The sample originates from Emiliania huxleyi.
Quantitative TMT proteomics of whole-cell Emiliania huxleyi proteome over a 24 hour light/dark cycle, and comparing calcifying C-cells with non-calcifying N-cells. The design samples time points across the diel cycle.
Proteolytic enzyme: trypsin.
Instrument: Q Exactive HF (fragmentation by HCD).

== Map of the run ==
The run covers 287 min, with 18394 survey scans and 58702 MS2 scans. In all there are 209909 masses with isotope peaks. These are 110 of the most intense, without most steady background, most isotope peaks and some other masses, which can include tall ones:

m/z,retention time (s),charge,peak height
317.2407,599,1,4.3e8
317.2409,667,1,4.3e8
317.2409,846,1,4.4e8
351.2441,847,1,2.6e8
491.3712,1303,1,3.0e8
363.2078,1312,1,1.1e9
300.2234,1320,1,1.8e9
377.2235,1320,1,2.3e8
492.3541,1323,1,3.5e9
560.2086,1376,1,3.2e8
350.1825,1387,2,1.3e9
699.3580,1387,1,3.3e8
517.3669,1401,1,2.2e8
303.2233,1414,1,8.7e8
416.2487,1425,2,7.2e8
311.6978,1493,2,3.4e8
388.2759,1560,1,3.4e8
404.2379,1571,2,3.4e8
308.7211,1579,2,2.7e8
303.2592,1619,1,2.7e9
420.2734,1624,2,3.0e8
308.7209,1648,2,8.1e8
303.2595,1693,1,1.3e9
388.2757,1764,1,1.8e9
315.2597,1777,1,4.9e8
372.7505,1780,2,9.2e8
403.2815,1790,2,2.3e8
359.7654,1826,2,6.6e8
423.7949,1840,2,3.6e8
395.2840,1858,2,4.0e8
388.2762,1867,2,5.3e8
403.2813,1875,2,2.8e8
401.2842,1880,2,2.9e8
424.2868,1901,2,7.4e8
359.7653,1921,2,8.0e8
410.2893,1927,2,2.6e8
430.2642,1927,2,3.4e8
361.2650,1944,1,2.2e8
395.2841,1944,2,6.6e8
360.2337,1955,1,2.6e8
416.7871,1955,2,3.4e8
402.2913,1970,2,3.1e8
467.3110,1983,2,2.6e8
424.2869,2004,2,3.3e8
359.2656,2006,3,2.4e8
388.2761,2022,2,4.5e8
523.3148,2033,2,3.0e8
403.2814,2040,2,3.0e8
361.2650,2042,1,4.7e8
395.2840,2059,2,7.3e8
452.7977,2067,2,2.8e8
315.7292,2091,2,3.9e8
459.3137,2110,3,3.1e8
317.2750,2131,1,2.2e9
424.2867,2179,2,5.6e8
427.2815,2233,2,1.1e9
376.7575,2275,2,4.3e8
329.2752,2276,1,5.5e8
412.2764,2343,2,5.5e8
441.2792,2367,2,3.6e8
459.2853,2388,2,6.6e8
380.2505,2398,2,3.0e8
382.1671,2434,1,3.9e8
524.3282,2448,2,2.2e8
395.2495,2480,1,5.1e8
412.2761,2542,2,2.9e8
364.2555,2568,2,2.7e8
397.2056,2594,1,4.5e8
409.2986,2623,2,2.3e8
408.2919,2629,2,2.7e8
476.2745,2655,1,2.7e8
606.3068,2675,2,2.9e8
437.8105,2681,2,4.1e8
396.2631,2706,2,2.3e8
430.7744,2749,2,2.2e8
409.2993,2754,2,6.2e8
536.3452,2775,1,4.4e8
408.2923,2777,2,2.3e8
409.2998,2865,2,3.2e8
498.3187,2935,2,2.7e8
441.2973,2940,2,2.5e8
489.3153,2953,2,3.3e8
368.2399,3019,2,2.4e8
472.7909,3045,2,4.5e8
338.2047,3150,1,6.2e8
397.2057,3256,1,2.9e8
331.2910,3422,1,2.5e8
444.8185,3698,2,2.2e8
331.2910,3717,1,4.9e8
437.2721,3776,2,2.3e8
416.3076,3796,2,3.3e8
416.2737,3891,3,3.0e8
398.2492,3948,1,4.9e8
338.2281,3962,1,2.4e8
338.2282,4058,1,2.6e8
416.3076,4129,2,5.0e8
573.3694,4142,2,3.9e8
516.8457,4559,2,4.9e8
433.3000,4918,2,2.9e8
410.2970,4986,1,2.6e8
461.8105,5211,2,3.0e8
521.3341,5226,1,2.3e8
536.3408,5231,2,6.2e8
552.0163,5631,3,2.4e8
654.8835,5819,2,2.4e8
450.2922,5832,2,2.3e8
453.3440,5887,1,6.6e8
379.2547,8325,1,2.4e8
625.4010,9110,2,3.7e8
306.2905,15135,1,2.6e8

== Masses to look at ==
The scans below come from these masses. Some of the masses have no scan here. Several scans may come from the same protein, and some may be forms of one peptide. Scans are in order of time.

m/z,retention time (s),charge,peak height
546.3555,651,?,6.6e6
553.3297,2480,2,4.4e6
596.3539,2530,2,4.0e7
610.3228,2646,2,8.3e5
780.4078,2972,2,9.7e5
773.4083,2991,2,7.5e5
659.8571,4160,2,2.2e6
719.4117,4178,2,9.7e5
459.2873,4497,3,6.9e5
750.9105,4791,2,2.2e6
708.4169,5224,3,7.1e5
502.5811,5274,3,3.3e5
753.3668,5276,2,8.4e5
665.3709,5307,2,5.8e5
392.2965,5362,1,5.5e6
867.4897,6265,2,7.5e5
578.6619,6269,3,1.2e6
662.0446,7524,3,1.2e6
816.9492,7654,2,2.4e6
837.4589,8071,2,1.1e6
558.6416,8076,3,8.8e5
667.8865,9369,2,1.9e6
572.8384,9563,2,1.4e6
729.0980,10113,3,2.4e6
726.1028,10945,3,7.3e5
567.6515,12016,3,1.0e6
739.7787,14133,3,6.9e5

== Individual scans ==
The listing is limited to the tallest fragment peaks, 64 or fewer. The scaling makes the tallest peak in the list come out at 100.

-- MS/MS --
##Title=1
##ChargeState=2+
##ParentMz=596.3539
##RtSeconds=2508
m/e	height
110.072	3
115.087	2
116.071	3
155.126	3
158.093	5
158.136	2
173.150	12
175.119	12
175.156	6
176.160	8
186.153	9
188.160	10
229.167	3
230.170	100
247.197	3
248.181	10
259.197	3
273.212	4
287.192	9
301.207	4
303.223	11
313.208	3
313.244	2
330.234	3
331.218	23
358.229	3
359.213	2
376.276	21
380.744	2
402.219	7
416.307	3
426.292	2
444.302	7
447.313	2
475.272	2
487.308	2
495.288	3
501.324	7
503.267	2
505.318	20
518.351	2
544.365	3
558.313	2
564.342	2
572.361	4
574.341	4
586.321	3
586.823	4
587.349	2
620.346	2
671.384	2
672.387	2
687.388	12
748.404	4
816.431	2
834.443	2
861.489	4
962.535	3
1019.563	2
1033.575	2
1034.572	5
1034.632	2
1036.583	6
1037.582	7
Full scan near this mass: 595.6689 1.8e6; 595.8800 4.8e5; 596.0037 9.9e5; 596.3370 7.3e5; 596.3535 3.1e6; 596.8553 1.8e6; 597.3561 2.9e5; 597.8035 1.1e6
Labelled peaks: cleaved tag (230.170), b1 (331.218), y1 (376.276), y2 (505.318), b5 (687.388), a1 (303.223), b3 (501.324), b2 (444.302), b4 (572.361), y6 (861.489), y5 (748.404), a2 (416.307), a4 (544.365), y2-18 (487.308), y3 (620.346), b6 (816.431), precursor-18^2+ (587.349), b2-18 (426.292)
Rank 1: (tmt)-TLGADEK(tmt)
Reliability: 0.99
From: Coatomer subunit alpha (COPA1-1, R1BBF2)

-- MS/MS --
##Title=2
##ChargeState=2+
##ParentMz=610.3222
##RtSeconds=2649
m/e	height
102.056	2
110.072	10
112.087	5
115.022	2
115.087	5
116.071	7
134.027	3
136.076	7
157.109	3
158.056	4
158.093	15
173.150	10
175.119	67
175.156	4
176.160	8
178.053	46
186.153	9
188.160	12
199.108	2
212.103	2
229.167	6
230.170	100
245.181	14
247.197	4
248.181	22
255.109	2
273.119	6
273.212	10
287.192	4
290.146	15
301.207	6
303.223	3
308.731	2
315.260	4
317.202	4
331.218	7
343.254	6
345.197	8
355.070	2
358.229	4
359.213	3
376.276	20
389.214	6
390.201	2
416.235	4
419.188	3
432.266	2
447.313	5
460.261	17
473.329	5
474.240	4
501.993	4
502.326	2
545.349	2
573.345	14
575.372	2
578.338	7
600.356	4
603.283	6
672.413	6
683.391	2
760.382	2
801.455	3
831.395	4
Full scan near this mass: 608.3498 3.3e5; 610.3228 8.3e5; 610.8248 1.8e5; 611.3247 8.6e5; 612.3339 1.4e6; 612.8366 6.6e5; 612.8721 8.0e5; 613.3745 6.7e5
Labelled peaks: cleaved tag (230.170), y1 (175.119), b2 (460.261), y2 (290.146), y1-17 (158.093), b3 (573.345), b1 (331.218), b4 (672.413), y2-17 (273.119), immonium R-17 (112.087), a1 (303.223), y3 (419.188), y1-18 (157.109), b5 (801.455), y6 (760.382), a2 (432.266), a3 (545.349), immonium E (102.056)
Rank 1: (tmt)-TELVEEDR
Reliability: 0.99
From: Uncharacterized protein (EMIHUDRAFT_442617, R1ETL8)

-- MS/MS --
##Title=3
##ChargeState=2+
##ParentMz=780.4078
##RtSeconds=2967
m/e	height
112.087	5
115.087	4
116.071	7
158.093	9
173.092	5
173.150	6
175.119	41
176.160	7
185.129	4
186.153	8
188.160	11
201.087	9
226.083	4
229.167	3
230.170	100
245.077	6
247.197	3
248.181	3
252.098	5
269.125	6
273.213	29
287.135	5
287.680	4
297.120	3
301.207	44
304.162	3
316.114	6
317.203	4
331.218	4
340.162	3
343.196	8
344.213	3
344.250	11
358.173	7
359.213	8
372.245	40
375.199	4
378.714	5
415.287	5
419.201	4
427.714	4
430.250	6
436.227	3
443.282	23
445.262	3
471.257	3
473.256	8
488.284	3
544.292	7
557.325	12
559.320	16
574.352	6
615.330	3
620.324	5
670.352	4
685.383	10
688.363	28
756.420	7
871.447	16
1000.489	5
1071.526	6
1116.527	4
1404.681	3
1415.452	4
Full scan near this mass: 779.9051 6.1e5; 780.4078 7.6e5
Labelled peaks: cleaved tag (230.170), b1 (301.207), y1 (175.119), b2 (372.245), a1 (273.213), y6 (688.363), b3 (443.282), y5 (559.320), b7 (871.447), b4 (557.325), a2 (344.250), b5 (685.383), y1-17 (158.093), int. EA (201.087), y3-17 (358.173), b6 (756.420), int. DE (245.077), int. ADE (316.114), b9 (1071.526), b8 (1000.489), int. EA-28 (173.092), a3 (415.287), immonium R-17 (112.087), y2-17 (287.135), y3 (375.199), y6-18 (670.352), int. AL (185.129), y10 (1116.527), y4-17 (471.257), y4 (488.284), y2 (304.162)
Rank 1: (tmt)-AAANQADEALAER picked at isotope +1
Reliability: 0.99
From: Uncharacterized protein (EMIHUDRAFT_439544, R1FY51)

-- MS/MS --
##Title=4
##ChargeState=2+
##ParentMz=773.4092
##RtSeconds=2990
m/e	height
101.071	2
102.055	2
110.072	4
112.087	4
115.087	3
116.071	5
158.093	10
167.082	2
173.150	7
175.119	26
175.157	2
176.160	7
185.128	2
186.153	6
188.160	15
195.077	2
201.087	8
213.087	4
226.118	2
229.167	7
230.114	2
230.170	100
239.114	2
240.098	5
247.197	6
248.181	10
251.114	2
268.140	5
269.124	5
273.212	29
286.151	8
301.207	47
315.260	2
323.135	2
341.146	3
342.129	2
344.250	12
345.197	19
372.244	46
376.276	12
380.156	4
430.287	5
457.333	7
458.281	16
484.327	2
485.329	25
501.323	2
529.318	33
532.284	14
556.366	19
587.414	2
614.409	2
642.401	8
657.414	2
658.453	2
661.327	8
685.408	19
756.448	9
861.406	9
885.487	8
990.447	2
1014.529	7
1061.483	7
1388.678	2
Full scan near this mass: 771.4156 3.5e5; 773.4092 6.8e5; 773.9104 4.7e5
Labelled peaks: cleaved tag (230.170), b1 (301.207), b2 (372.244), a1 (273.212), y1 (175.119), b3 (485.329), b5 (685.408), b4 (556.366), y4 (532.284), a2 (344.250), y1-17 (158.093), b6 (756.448), y7 (861.406), y5 (661.327), b7 (885.487), int. AE (201.087), y2-17 (286.151), a3 (457.333), b8 (1014.529), y9 (1061.483), immonium R-17 (112.087), y8 (990.447), int. TQ (230.114), immonium E (102.055), immonium Q (101.071), int. AL (185.128), a5 (657.414)
Rank 1: (tmt)-AALAEAEETQQR
Reliability: 0.99
From: Uncharacterized protein (EMIHUDRAFT_439544, R1FY51)

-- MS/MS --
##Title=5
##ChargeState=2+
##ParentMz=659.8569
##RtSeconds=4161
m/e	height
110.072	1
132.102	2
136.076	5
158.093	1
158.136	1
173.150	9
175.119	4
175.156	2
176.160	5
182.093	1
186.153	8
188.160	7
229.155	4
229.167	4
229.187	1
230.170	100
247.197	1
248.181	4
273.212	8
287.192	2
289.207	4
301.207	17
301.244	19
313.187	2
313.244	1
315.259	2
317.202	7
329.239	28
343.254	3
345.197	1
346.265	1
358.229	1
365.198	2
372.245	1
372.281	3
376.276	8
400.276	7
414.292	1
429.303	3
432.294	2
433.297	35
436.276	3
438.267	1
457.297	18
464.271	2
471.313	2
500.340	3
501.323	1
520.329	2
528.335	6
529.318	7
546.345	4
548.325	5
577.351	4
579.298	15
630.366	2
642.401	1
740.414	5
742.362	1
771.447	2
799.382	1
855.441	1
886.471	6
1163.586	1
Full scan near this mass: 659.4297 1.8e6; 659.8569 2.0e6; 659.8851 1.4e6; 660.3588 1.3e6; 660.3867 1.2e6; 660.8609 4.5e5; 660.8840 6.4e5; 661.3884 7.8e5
Labelled peaks: cleaved tag (230.170), y2 (433.297), b3 (579.298), y1 (376.276), b1 (317.202), immonium Y (136.076), y5 (740.414), a1 (289.207), y4 (577.351), a2 (436.276), y3 (520.329), b2 (464.271), b4 (742.362), y6 (855.441), b5 (799.382)
Rank 1: (tmt)-SFDYGSGK(tmt)
Reliability: 0.99
From: Coatomer subunit alpha (COPA1-1, R1BBF2)

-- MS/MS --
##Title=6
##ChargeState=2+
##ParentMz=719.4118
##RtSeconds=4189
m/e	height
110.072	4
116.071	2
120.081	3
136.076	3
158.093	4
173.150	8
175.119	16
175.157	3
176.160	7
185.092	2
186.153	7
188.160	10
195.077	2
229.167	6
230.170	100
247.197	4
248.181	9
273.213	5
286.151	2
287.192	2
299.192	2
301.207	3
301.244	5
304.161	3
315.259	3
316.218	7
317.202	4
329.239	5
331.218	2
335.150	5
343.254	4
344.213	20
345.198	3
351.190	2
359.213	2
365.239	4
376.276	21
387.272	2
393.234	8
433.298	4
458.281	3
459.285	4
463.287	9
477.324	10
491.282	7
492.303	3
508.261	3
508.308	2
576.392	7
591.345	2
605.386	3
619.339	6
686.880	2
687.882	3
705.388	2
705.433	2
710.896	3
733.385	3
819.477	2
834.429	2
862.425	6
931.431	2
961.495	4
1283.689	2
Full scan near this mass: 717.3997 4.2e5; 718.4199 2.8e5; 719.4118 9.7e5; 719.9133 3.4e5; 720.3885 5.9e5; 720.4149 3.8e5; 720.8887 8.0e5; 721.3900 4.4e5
Labelled peaks: cleaved tag (230.170), y1 (376.276), b1 (344.213), y2 (477.324), a2 (463.287), y3 (576.392), b2 (491.282), a1 (316.218), b3 (619.339), b5 (862.425), b6 (961.495), precursor-17^2+ (710.896), b4 (733.385), immonium F (120.081), y5 (819.477), a5 (834.429), a3 (591.345), y4 (705.433), a4 (705.388)
Rank 1: (tmt)-NFQNEVTK(tmt)
Reliability: 0.99
From: Coatomer subunit alpha (COPA1-1, R1BBF2)

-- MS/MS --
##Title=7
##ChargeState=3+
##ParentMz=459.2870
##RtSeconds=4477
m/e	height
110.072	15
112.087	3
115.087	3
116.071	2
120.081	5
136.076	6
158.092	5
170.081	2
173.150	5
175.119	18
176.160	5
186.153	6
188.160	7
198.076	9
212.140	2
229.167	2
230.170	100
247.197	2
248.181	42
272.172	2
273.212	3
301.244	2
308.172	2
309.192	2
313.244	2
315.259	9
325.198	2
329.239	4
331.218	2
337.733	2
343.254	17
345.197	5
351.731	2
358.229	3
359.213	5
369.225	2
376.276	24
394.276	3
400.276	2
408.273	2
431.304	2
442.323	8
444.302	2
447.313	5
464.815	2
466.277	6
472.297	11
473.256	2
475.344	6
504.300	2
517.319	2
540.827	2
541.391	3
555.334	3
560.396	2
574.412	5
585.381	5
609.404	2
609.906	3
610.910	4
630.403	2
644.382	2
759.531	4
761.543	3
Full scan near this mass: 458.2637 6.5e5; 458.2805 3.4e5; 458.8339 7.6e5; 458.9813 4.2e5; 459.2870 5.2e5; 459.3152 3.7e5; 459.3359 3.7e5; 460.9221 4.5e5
Labelled peaks: cleaved tag (230.170), y1 (175.119), b1 (343.254), b2 (472.297), a1 (315.259), y4 (466.277), y1-17 (158.092), b3 (585.381), immonium R-17 (112.087), a2 (444.302), y2 (272.172), y3 (369.225)
Rank 1: (tmt)-LELPARPPPR picked at isotope +1
Reliability: 0.95
From: Uncharacterized protein (EMIHUDRAFT_439544, R1FY51)

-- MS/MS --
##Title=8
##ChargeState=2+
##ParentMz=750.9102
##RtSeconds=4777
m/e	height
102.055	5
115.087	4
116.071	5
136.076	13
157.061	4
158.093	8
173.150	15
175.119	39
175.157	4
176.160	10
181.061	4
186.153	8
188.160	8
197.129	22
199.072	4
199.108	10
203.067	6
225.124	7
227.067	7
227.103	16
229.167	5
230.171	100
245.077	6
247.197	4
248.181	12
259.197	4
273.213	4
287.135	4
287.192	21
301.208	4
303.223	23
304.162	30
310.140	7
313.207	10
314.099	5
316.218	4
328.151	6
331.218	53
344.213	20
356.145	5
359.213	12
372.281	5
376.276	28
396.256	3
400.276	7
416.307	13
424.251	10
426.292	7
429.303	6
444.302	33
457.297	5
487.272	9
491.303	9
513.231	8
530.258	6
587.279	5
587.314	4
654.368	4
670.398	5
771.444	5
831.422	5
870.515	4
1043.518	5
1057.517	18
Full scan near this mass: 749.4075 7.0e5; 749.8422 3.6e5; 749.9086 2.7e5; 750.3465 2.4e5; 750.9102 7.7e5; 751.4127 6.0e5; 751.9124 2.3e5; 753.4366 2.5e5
Labelled peaks: cleaved tag (230.171), b1 (331.218), y1 (175.119), b2 (444.302), y2 (304.162), a1 (303.223), y9 (1057.517), a2 (416.307), y4-17 (513.231), y1-17 (158.093), b2-18 (426.292), int. PET-18 (310.140), int. PET (328.151), y4 (530.258), y7 (831.422), int. PEE (356.145), b4 (670.398), b5 (771.444), immonium E (102.055), b6 (870.515), y2-17 (287.135)
Rank 1: (tmt)-TLPETVTPEER
Reliability: 0.99
From: Coatomer subunit alpha (COPA1-1, R1BBF2)

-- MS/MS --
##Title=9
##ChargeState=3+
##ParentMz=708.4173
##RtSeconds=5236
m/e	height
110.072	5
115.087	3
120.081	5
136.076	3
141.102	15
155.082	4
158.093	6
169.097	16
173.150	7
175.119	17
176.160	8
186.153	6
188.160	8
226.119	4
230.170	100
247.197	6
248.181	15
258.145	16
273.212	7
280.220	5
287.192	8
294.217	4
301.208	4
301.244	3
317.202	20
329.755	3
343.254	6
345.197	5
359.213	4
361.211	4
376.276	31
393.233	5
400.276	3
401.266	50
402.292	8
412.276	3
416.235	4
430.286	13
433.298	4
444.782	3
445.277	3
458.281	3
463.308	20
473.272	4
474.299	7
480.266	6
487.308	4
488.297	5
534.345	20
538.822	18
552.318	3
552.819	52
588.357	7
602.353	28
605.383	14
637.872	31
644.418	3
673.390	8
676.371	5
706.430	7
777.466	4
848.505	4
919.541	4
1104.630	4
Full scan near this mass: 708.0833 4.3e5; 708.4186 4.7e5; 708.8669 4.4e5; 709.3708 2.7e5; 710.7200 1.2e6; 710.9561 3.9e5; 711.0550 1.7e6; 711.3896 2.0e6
Labelled peaks: cleaved tag (230.170), b6^2+ (552.819), b3^2+ (401.266), b8^2+ (637.872), y1 (376.276), b7^2+ (602.353), y2 (463.308), y3 (534.345), y4 (605.383), b9^2+ (673.390), y5 (706.430), y4-17 (588.357), b5^2+ (488.297), y6 (777.466), b1^2+ (294.217), b6 (1104.630), y8 (919.541), y7 (848.505), b4^2+ (444.782)
Rank 1: (tmt)-K(tmt)VDSSEVAAATAASK(tmt) picked at isotope +1
Reliability: 0.99
From: Uncharacterized protein (EMIHUDRAFT_439544, R1FY51)

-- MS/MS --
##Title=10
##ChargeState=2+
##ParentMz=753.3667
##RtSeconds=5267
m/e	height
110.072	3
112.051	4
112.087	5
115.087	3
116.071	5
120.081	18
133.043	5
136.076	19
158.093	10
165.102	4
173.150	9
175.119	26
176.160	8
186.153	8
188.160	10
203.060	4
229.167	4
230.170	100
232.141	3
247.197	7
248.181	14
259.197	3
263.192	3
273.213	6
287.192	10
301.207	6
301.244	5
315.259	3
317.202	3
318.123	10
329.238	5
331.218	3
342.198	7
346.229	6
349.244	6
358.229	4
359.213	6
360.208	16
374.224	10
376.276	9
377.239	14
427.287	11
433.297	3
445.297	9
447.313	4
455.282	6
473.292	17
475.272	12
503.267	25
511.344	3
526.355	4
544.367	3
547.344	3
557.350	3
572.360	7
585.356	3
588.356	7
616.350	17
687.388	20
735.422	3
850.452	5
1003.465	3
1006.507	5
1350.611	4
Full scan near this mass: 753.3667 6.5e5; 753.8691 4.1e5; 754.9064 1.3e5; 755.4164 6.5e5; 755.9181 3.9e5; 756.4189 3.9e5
Labelled peaks: cleaved tag (230.170), y1 (175.119), b3 (503.267), b5 (687.388), immonium Y (136.076), immonium F (120.081), b4 (616.350), a3 (475.272), y2-17 (318.123), b1 (287.192), b2 (374.224), y1-17 (158.093), a4 (588.356), a2 (346.229), b6 (850.452), b8-18 (1006.507), immonium R-17 (112.087), immonium C(cam) (133.043), y8 (1003.465), a1 (259.197)
Rank 1: (tmt)-GSEIAYSSFC(cam)R
Reliability: 0.99
From: Coatomer subunit alpha (COPA1-1, R1BBF2)

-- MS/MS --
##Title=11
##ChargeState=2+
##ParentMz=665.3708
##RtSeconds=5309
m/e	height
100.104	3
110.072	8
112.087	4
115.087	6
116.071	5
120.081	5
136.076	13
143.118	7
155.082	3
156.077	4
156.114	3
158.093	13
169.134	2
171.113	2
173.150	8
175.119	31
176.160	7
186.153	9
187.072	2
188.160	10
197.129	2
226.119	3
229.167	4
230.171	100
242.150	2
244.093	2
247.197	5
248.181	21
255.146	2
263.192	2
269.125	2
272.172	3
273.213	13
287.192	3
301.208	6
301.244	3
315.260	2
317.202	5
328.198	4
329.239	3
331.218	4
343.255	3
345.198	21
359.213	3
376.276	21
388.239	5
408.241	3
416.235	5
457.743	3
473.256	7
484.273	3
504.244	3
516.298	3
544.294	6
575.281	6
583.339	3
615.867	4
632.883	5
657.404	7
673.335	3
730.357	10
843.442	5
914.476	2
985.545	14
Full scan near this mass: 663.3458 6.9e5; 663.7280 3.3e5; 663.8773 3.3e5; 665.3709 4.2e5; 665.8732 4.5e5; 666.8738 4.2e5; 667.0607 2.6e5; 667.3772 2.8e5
Labelled peaks: cleaved tag (230.171), y1 (175.119), b1 (345.198), y11 (985.545), y1-17 (158.093), b6 (730.357), b3 (473.256), y7 (657.404), b4 (544.294), a2 (388.239), b2 (416.235), a1 (317.202), b7 (843.442), y3-17 (328.198), immonium R-17 (112.087), b5 (673.335), a4 (516.298), y11-18^2+ (484.273), int. GLA (242.150), b8 (914.476)
Rank 1: (tmt)-DAGAEGLAAGLR
Reliability: 0.99
From: Uncharacterized protein (EMIHUDRAFT_95950, R1C6D1)

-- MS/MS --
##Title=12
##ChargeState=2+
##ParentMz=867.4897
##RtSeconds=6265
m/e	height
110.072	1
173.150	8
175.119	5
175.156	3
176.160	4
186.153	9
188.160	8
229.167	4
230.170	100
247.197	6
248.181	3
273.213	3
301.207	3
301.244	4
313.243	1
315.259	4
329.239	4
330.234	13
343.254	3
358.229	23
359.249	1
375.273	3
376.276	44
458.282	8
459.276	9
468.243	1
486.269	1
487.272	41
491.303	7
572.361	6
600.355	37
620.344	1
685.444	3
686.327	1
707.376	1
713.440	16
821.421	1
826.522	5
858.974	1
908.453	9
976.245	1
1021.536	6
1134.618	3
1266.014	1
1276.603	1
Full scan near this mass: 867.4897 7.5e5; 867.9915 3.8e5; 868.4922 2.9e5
Labelled peaks: cleaved tag (230.170), y1 (376.276), b2 (487.272), b3 (600.355), b1 (358.229), b4 (713.440), a1 (330.234), a2 (459.276), y6 (908.453), y2 (491.303), y7 (1021.536), a3 (572.361), b5 (826.522), a4 (685.444), y8 (1134.618), y1-17 (359.249), y5 (821.421), y3 (620.344), precursor-17^2+ (858.974), y4 (707.376)
Rank 1: (tmt)-QELIISNSEDK(tmt)
Reliability: 0.99
From: Coatomer subunit alpha (COPA1-1, R1BBF2)

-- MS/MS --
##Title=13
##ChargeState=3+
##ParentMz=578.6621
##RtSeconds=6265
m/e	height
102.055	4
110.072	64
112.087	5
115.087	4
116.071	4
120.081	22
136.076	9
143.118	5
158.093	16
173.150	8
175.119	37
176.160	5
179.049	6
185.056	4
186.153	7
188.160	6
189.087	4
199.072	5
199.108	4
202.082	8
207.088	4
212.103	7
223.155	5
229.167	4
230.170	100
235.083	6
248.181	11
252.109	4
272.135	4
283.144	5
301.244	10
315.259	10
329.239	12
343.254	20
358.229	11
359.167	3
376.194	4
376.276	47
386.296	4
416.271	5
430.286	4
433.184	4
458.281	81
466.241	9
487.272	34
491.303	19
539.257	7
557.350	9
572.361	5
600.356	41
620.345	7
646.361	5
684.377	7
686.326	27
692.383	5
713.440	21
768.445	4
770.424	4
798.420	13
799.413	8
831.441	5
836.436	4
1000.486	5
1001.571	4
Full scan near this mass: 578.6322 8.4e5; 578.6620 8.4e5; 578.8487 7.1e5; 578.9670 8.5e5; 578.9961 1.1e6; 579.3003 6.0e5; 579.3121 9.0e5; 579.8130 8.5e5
Same neutral mass as scan 12, in a different charge state and at about the same time. Shared peaks include scan 12's b1, b2, b3, b4, y1, y2 and y3.
Labelled peaks: cleaved tag (230.170), y1 (376.276), b3 (600.356), b2 (487.272), b4 (713.440), y2 (491.303), b1 (358.229), y3 (620.345), a3 (572.361), immonium E (102.055)
Rank 1: (tmt)-QELIISNSEDK(tmt)
Reliability: 0.99
From: Coatomer subunit alpha (COPA1-1, R1BBF2)

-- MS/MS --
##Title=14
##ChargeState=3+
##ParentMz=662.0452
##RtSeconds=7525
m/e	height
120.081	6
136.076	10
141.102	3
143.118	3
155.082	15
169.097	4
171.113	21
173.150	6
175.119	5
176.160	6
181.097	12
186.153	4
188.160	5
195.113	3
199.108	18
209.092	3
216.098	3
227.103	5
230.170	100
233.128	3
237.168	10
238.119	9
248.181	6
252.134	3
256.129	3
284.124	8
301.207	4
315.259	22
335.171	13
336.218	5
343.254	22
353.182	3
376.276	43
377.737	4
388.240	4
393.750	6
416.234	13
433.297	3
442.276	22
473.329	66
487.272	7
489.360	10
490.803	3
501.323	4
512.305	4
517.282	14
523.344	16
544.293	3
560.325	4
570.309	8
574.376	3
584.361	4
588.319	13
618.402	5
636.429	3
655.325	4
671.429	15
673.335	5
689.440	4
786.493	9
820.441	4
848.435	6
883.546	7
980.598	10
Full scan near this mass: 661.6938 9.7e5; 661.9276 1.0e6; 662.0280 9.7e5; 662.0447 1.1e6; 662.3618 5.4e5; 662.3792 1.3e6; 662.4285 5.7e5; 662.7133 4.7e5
Labelled peaks: cleaved tag (230.170), y2 (473.329), y1 (376.276), y4 (671.429), b2 (416.234), b4 (588.319), y2^2+ (237.168), immonium Y (136.076), int. GPT-18 (238.119), b4-18 (570.309), b3 (487.272), b6 (848.435), y4^2+ (336.218), y8^2+ (512.305), a4 (560.325), y5-18^2+ (377.737), a2 (388.240), a6 (820.441), int. GPT (256.129), int. PGPT (353.182), y3 (574.376), int. PGP (252.134)
Rank 1: (tmt)-GEATPYIPGPTPTPK(tmt)
Reliability: 0.99
From: Uncharacterized protein (EMIHUDRAFT_439544, R1FY51)

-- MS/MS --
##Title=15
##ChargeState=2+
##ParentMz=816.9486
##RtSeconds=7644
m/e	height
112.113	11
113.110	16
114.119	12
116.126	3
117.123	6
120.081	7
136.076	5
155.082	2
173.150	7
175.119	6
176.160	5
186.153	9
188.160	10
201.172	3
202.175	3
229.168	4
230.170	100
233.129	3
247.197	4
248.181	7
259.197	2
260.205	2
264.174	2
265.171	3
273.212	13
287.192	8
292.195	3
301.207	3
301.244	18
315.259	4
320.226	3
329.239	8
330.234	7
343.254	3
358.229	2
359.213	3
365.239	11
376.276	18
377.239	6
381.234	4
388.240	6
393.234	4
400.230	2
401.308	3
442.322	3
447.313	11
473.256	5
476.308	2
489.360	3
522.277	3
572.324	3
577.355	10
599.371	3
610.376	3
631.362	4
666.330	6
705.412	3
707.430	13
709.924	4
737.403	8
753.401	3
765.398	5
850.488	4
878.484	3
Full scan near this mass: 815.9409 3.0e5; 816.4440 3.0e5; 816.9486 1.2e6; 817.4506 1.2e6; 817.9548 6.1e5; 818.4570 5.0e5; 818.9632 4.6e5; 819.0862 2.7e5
Labelled peaks: nothing assigned
Rank 1: none found

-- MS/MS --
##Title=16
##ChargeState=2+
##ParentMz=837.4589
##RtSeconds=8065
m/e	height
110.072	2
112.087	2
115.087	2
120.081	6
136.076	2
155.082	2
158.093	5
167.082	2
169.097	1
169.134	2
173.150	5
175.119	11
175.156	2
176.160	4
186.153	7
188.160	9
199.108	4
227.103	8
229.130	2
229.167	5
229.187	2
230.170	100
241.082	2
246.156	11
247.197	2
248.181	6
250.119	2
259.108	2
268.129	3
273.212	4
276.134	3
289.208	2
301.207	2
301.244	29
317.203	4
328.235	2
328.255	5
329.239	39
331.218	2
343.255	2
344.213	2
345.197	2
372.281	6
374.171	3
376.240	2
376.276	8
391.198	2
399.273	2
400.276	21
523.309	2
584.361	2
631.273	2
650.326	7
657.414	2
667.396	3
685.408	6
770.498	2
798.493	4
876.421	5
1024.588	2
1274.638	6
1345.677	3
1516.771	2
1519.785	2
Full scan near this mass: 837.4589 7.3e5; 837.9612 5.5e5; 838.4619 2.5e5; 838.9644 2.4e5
Labelled peaks: cleaved tag (230.170), b1 (329.239), a1 (301.244), b2 (400.276), y2 (246.156), y1 (175.119), int. PE (227.103), y5 (650.326), b5 (685.408), a2 (372.281), y11 (1274.638), immonium F (120.081), y1-17 (158.093), y7 (876.421), b6 (798.493), int. PE-28 (199.108), int. FQ (276.134), b5-18 (667.396), y12 (1345.677), int. PEF (374.171), b4 (584.361), y2-17 (229.130), int. PEFQE (631.273), a5 (657.414), immonium R-17 (112.087), a6 (770.498), b8 (1024.588), int. AP (169.097)
Rank 1: (tmt)-VAPSTLPEFQEAR
Reliability: 0.99
From: Uncharacterized protein (EMIHUDRAFT_439544, R1FY51)

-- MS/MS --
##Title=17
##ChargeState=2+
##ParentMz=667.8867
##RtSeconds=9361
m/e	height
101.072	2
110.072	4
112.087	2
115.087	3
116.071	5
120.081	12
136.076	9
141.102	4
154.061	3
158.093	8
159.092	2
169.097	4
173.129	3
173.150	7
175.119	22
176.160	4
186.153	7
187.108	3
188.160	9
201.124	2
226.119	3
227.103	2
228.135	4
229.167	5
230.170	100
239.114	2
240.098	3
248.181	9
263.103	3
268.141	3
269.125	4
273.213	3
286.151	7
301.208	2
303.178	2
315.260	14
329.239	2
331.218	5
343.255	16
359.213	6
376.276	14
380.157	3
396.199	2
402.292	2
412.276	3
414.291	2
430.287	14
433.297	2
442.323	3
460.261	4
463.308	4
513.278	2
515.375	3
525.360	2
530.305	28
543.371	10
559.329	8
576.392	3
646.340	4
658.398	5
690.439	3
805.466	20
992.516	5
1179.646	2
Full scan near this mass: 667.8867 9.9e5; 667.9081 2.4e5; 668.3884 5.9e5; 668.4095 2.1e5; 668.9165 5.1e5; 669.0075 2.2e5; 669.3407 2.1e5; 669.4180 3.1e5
Labelled peaks: cleaved tag (230.170), y4 (530.305), y1 (175.119), b5 (805.466), b1 (343.255), a1 (315.260), b2 (430.287), immonium F (120.081), b3 (543.371), y1-17 (158.093), y2-17 (286.151), y8 (992.516), b2-18 (412.276), b4 (690.439), a3 (515.375), b3-18 (525.360), immonium R-17 (112.087), y2 (303.178), immonium Q (101.072), y4-17 (513.278), a2 (402.292)
Rank 1: (tmt)-ISLFDVQQR
Reliability: 0.99
From: Coatomer subunit alpha (COPA1-1, R1BBF2)

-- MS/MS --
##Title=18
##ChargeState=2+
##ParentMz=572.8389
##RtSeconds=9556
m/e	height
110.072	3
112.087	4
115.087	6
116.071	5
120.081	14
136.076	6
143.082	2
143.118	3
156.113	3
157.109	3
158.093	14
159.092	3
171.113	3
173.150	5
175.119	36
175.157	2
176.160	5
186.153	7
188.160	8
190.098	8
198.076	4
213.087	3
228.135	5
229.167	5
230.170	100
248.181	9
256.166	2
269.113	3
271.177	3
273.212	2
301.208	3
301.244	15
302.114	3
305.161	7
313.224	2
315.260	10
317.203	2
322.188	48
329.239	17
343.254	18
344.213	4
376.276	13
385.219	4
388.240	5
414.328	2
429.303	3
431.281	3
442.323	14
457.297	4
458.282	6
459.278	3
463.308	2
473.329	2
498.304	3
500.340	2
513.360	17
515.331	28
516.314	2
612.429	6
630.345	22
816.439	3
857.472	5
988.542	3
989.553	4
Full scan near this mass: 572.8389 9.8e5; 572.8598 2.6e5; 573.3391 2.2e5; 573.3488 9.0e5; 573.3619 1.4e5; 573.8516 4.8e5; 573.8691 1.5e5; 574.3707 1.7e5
Labelled peaks: cleaved tag (230.170), y1 (175.119), y5 (515.331), b3 (630.345), b1 (329.239), a1 (301.244), y1-17 (158.093), int. IGG (228.135), b6 (857.472), y4-17 (385.219), immonium R-17 (112.087), y2-17 (271.177), y1-18 (157.109), y5-17 (498.304), y7 (816.439), immonium W (159.092)
Rank 1: (tmt)-VWDIGGLR
Reliability: 0.90
From: Coatomer subunit alpha (COPA1-1, R1BBF2)

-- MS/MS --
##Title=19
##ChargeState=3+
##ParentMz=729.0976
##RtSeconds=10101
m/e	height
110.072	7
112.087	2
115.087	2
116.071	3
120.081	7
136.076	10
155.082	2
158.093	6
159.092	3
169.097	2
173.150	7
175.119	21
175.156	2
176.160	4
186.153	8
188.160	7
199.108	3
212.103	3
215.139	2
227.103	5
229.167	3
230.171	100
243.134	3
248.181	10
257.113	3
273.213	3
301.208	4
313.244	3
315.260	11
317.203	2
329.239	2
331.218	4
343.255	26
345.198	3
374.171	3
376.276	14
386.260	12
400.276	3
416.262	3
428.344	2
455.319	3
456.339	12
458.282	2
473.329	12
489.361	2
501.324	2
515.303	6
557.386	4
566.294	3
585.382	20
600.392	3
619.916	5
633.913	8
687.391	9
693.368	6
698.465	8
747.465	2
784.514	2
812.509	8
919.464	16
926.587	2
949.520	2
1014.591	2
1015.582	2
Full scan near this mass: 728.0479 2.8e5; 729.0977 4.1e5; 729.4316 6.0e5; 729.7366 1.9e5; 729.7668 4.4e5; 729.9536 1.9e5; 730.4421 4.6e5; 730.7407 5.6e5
Labelled peaks: cleaved tag (230.171), b1 (343.255), y1 (175.119), b3 (585.382), y8 (919.464), b2 (456.339), a1 (315.260), y10^2+ (687.391), b5 (812.509), b4 (698.465), b7^2+ (633.913), immonium F (120.081), y1-17 (158.093), y6 (693.368), a3 (557.386), int. PEF (374.171), immonium R-17 (112.087), a5 (784.514), a2 (428.344)
Rank 1: (tmt)-LLELNPK(tmt)PEFAQTAR
Reliability: 0.99
From: Coatomer subunit alpha (COPA1-1, R1BBF2)

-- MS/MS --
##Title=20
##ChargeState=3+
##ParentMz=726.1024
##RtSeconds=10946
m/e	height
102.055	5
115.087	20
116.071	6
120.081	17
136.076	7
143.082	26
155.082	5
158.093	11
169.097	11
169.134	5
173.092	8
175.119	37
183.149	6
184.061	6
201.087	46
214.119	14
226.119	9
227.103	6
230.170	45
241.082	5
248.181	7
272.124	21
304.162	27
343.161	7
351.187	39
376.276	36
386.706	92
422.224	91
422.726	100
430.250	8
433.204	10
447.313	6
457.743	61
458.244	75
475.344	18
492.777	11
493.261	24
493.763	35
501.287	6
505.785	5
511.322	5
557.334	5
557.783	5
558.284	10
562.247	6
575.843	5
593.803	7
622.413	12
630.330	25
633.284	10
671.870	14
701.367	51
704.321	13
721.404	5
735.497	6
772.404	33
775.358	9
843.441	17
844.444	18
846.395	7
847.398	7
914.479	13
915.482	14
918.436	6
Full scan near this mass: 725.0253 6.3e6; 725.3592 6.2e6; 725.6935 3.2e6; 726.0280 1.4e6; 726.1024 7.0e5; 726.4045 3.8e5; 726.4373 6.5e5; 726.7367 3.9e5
Labelled peaks: cleaved tag (230.170), y1 (376.276), y2 (475.344), immonium F (120.081), b11^2+ (671.870), y3 (622.413), y4 (735.497), b7-18^2+ (505.785), immonium E (102.055), b12^2+ (721.404)
Rank 1: (tmt)-ERPAFTPISGGVLFVK(tmt)
Reliability: 0.50
From: Coatomer subunit alpha (COPA1-1, R1BBF2), if the peptide is right

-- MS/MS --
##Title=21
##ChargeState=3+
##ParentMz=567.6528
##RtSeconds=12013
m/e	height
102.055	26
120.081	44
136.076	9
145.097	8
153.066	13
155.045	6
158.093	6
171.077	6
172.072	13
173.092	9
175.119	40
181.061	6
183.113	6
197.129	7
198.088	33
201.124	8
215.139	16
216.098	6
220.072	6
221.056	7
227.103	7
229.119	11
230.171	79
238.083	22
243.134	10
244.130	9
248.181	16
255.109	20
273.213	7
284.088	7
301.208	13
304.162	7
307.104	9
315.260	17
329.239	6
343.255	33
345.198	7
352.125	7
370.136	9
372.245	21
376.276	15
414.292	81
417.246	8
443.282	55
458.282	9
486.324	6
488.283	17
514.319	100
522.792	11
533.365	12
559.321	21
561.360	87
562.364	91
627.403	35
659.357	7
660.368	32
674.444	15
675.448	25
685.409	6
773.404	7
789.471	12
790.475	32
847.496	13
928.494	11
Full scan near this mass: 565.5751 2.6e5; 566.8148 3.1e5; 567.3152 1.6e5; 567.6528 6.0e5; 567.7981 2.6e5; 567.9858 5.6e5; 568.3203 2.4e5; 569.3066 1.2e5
Labelled peaks: b4 (514.319), cleaved tag (230.171), b3 (443.282), y1 (175.119), b5 (627.403), y6 (660.368), immonium E (102.055), b2 (372.245), y5 (559.321), y4 (488.283), b1 (301.208), b8 (928.494), int. TAA (244.130), y3 (417.246), y2 (304.162), a1 (273.213), a4 (486.324), y1-17 (158.093)
Rank 1: (tmt)-AAAALEGDITAALER
Reliability: 0.99
From: Uncharacterized protein (EMIHUDRAFT_439544, R1FY51)

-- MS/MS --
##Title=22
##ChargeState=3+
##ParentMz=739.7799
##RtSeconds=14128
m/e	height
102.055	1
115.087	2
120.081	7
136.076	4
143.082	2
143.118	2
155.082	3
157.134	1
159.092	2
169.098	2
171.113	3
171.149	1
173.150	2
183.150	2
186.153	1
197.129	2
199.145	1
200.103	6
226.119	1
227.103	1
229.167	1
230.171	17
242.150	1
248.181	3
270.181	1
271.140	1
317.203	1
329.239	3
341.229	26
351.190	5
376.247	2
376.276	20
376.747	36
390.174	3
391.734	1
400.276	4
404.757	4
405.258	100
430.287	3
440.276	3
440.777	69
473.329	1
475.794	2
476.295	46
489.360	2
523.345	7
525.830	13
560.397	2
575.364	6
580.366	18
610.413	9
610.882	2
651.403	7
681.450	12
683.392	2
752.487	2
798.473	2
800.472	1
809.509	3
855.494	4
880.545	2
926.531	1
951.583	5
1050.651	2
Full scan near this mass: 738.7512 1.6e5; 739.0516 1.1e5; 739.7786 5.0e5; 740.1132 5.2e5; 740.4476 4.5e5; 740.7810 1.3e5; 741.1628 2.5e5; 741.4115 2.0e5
Labelled peaks: y1 (376.276), y3 (580.366), cleaved tag (230.171), b5 (681.450), b4 (610.413), y4 (651.403), immonium F (120.081), y2 (523.345), int. AAG (200.103), b9 (951.583), y6 (855.494), b2 (400.276), b7 (809.509), b1 (329.239), b8 (880.545), b10 (1050.651), b6 (752.487), y5 (798.473), y7 (926.531), int. AAV (242.150), int. AVV (270.181), int. AAGA (271.140)
Rank 1: (tmt)-VAPIAAGAAVVAAAGFAGFK(tmt)
Reliability: 0.99
From: Uncharacterized protein (EMIHUDRAFT_439544, R1FY51)

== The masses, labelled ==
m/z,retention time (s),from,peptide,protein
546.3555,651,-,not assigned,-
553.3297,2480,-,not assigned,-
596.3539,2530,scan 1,(tmt)-TLGADEK(tmt),COPA1-1
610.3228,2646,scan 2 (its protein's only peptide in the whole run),(tmt)-TELVEEDR,Uncharacterized protein (R1ETL8) (rests on one peptide)
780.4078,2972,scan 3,(tmt)-AAANQADEALAER picked at isotope +1,Uncharacterized protein (R1FY51)
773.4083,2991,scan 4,(tmt)-AALAEAEETQQR,Uncharacterized protein (R1FY51)
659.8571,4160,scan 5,(tmt)-SFDYGSGK(tmt),COPA1-1
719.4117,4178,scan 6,(tmt)-NFQNEVTK(tmt),COPA1-1
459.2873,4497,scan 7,(tmt)-LELPARPPPR picked at isotope +1,Uncharacterized protein (R1FY51)
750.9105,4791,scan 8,(tmt)-TLPETVTPEER,COPA1-1
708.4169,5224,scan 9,(tmt)-K(tmt)VDSSEVAAATAASK(tmt) picked at isotope +1,Uncharacterized protein (R1FY51)
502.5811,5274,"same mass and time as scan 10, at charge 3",(tmt)-GSEIAYSSFC(cam)R,COPA1-1
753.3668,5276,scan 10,(tmt)-GSEIAYSSFC(cam)R,COPA1-1
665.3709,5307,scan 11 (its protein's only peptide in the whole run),(tmt)-DAGAEGLAAGLR,Uncharacterized protein (R1C6D1) (rests on one peptide)
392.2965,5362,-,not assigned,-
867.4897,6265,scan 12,(tmt)-QELIISNSEDK(tmt),COPA1-1
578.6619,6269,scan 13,(tmt)-QELIISNSEDK(tmt),COPA1-1
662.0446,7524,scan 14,(tmt)-GEATPYIPGPTPTPK(tmt),Uncharacterized protein (R1FY51)
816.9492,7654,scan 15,not assigned,-
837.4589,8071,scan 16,(tmt)-VAPSTLPEFQEAR,Uncharacterized protein (R1FY51)
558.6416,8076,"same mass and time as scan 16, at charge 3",(tmt)-VAPSTLPEFQEAR,Uncharacterized protein (R1FY51)
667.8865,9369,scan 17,(tmt)-ISLFDVQQR,COPA1-1
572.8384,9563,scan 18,(tmt)-VWDIGGLR,COPA1-1
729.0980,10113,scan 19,(tmt)-LLELNPK(tmt)PEFAQTAR,COPA1-1
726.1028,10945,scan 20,(tmt)-ERPAFTPISGGVLFVK(tmt) (only a guess),"COPA1-1, if the peptide is right"
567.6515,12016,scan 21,(tmt)-AAAALEGDITAALER,Uncharacterized protein (R1FY51)
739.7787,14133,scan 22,(tmt)-VAPIAAGAAVVAAAGFAGFK(tmt),Uncharacterized protein (R1FY51)

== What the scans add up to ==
- Scans 1, 5, 6, 8, 10, 12, 13, 17, 18 and 19: 9 peptides of Coatomer subunit alpha (COPA1-1, R1BBF2). These scans cover residues 161-168, 171-181, 288-298, 370-377, 462-469, 497-505, 1098-1104, 1151-1165 and 1202-1212 of its 1250 residues. Scan 20 may belong here too.
- Scans 3, 4, 7, 9, 14, 16, 21 and 22: 8 peptides of Uncharacterized protein (EMIHUDRAFT_439544, R1FY51). These scans cover residues 225-239, 265-279, 382-407, 490-501, 529-543, 552-561 and 661-680 of its 829 residues.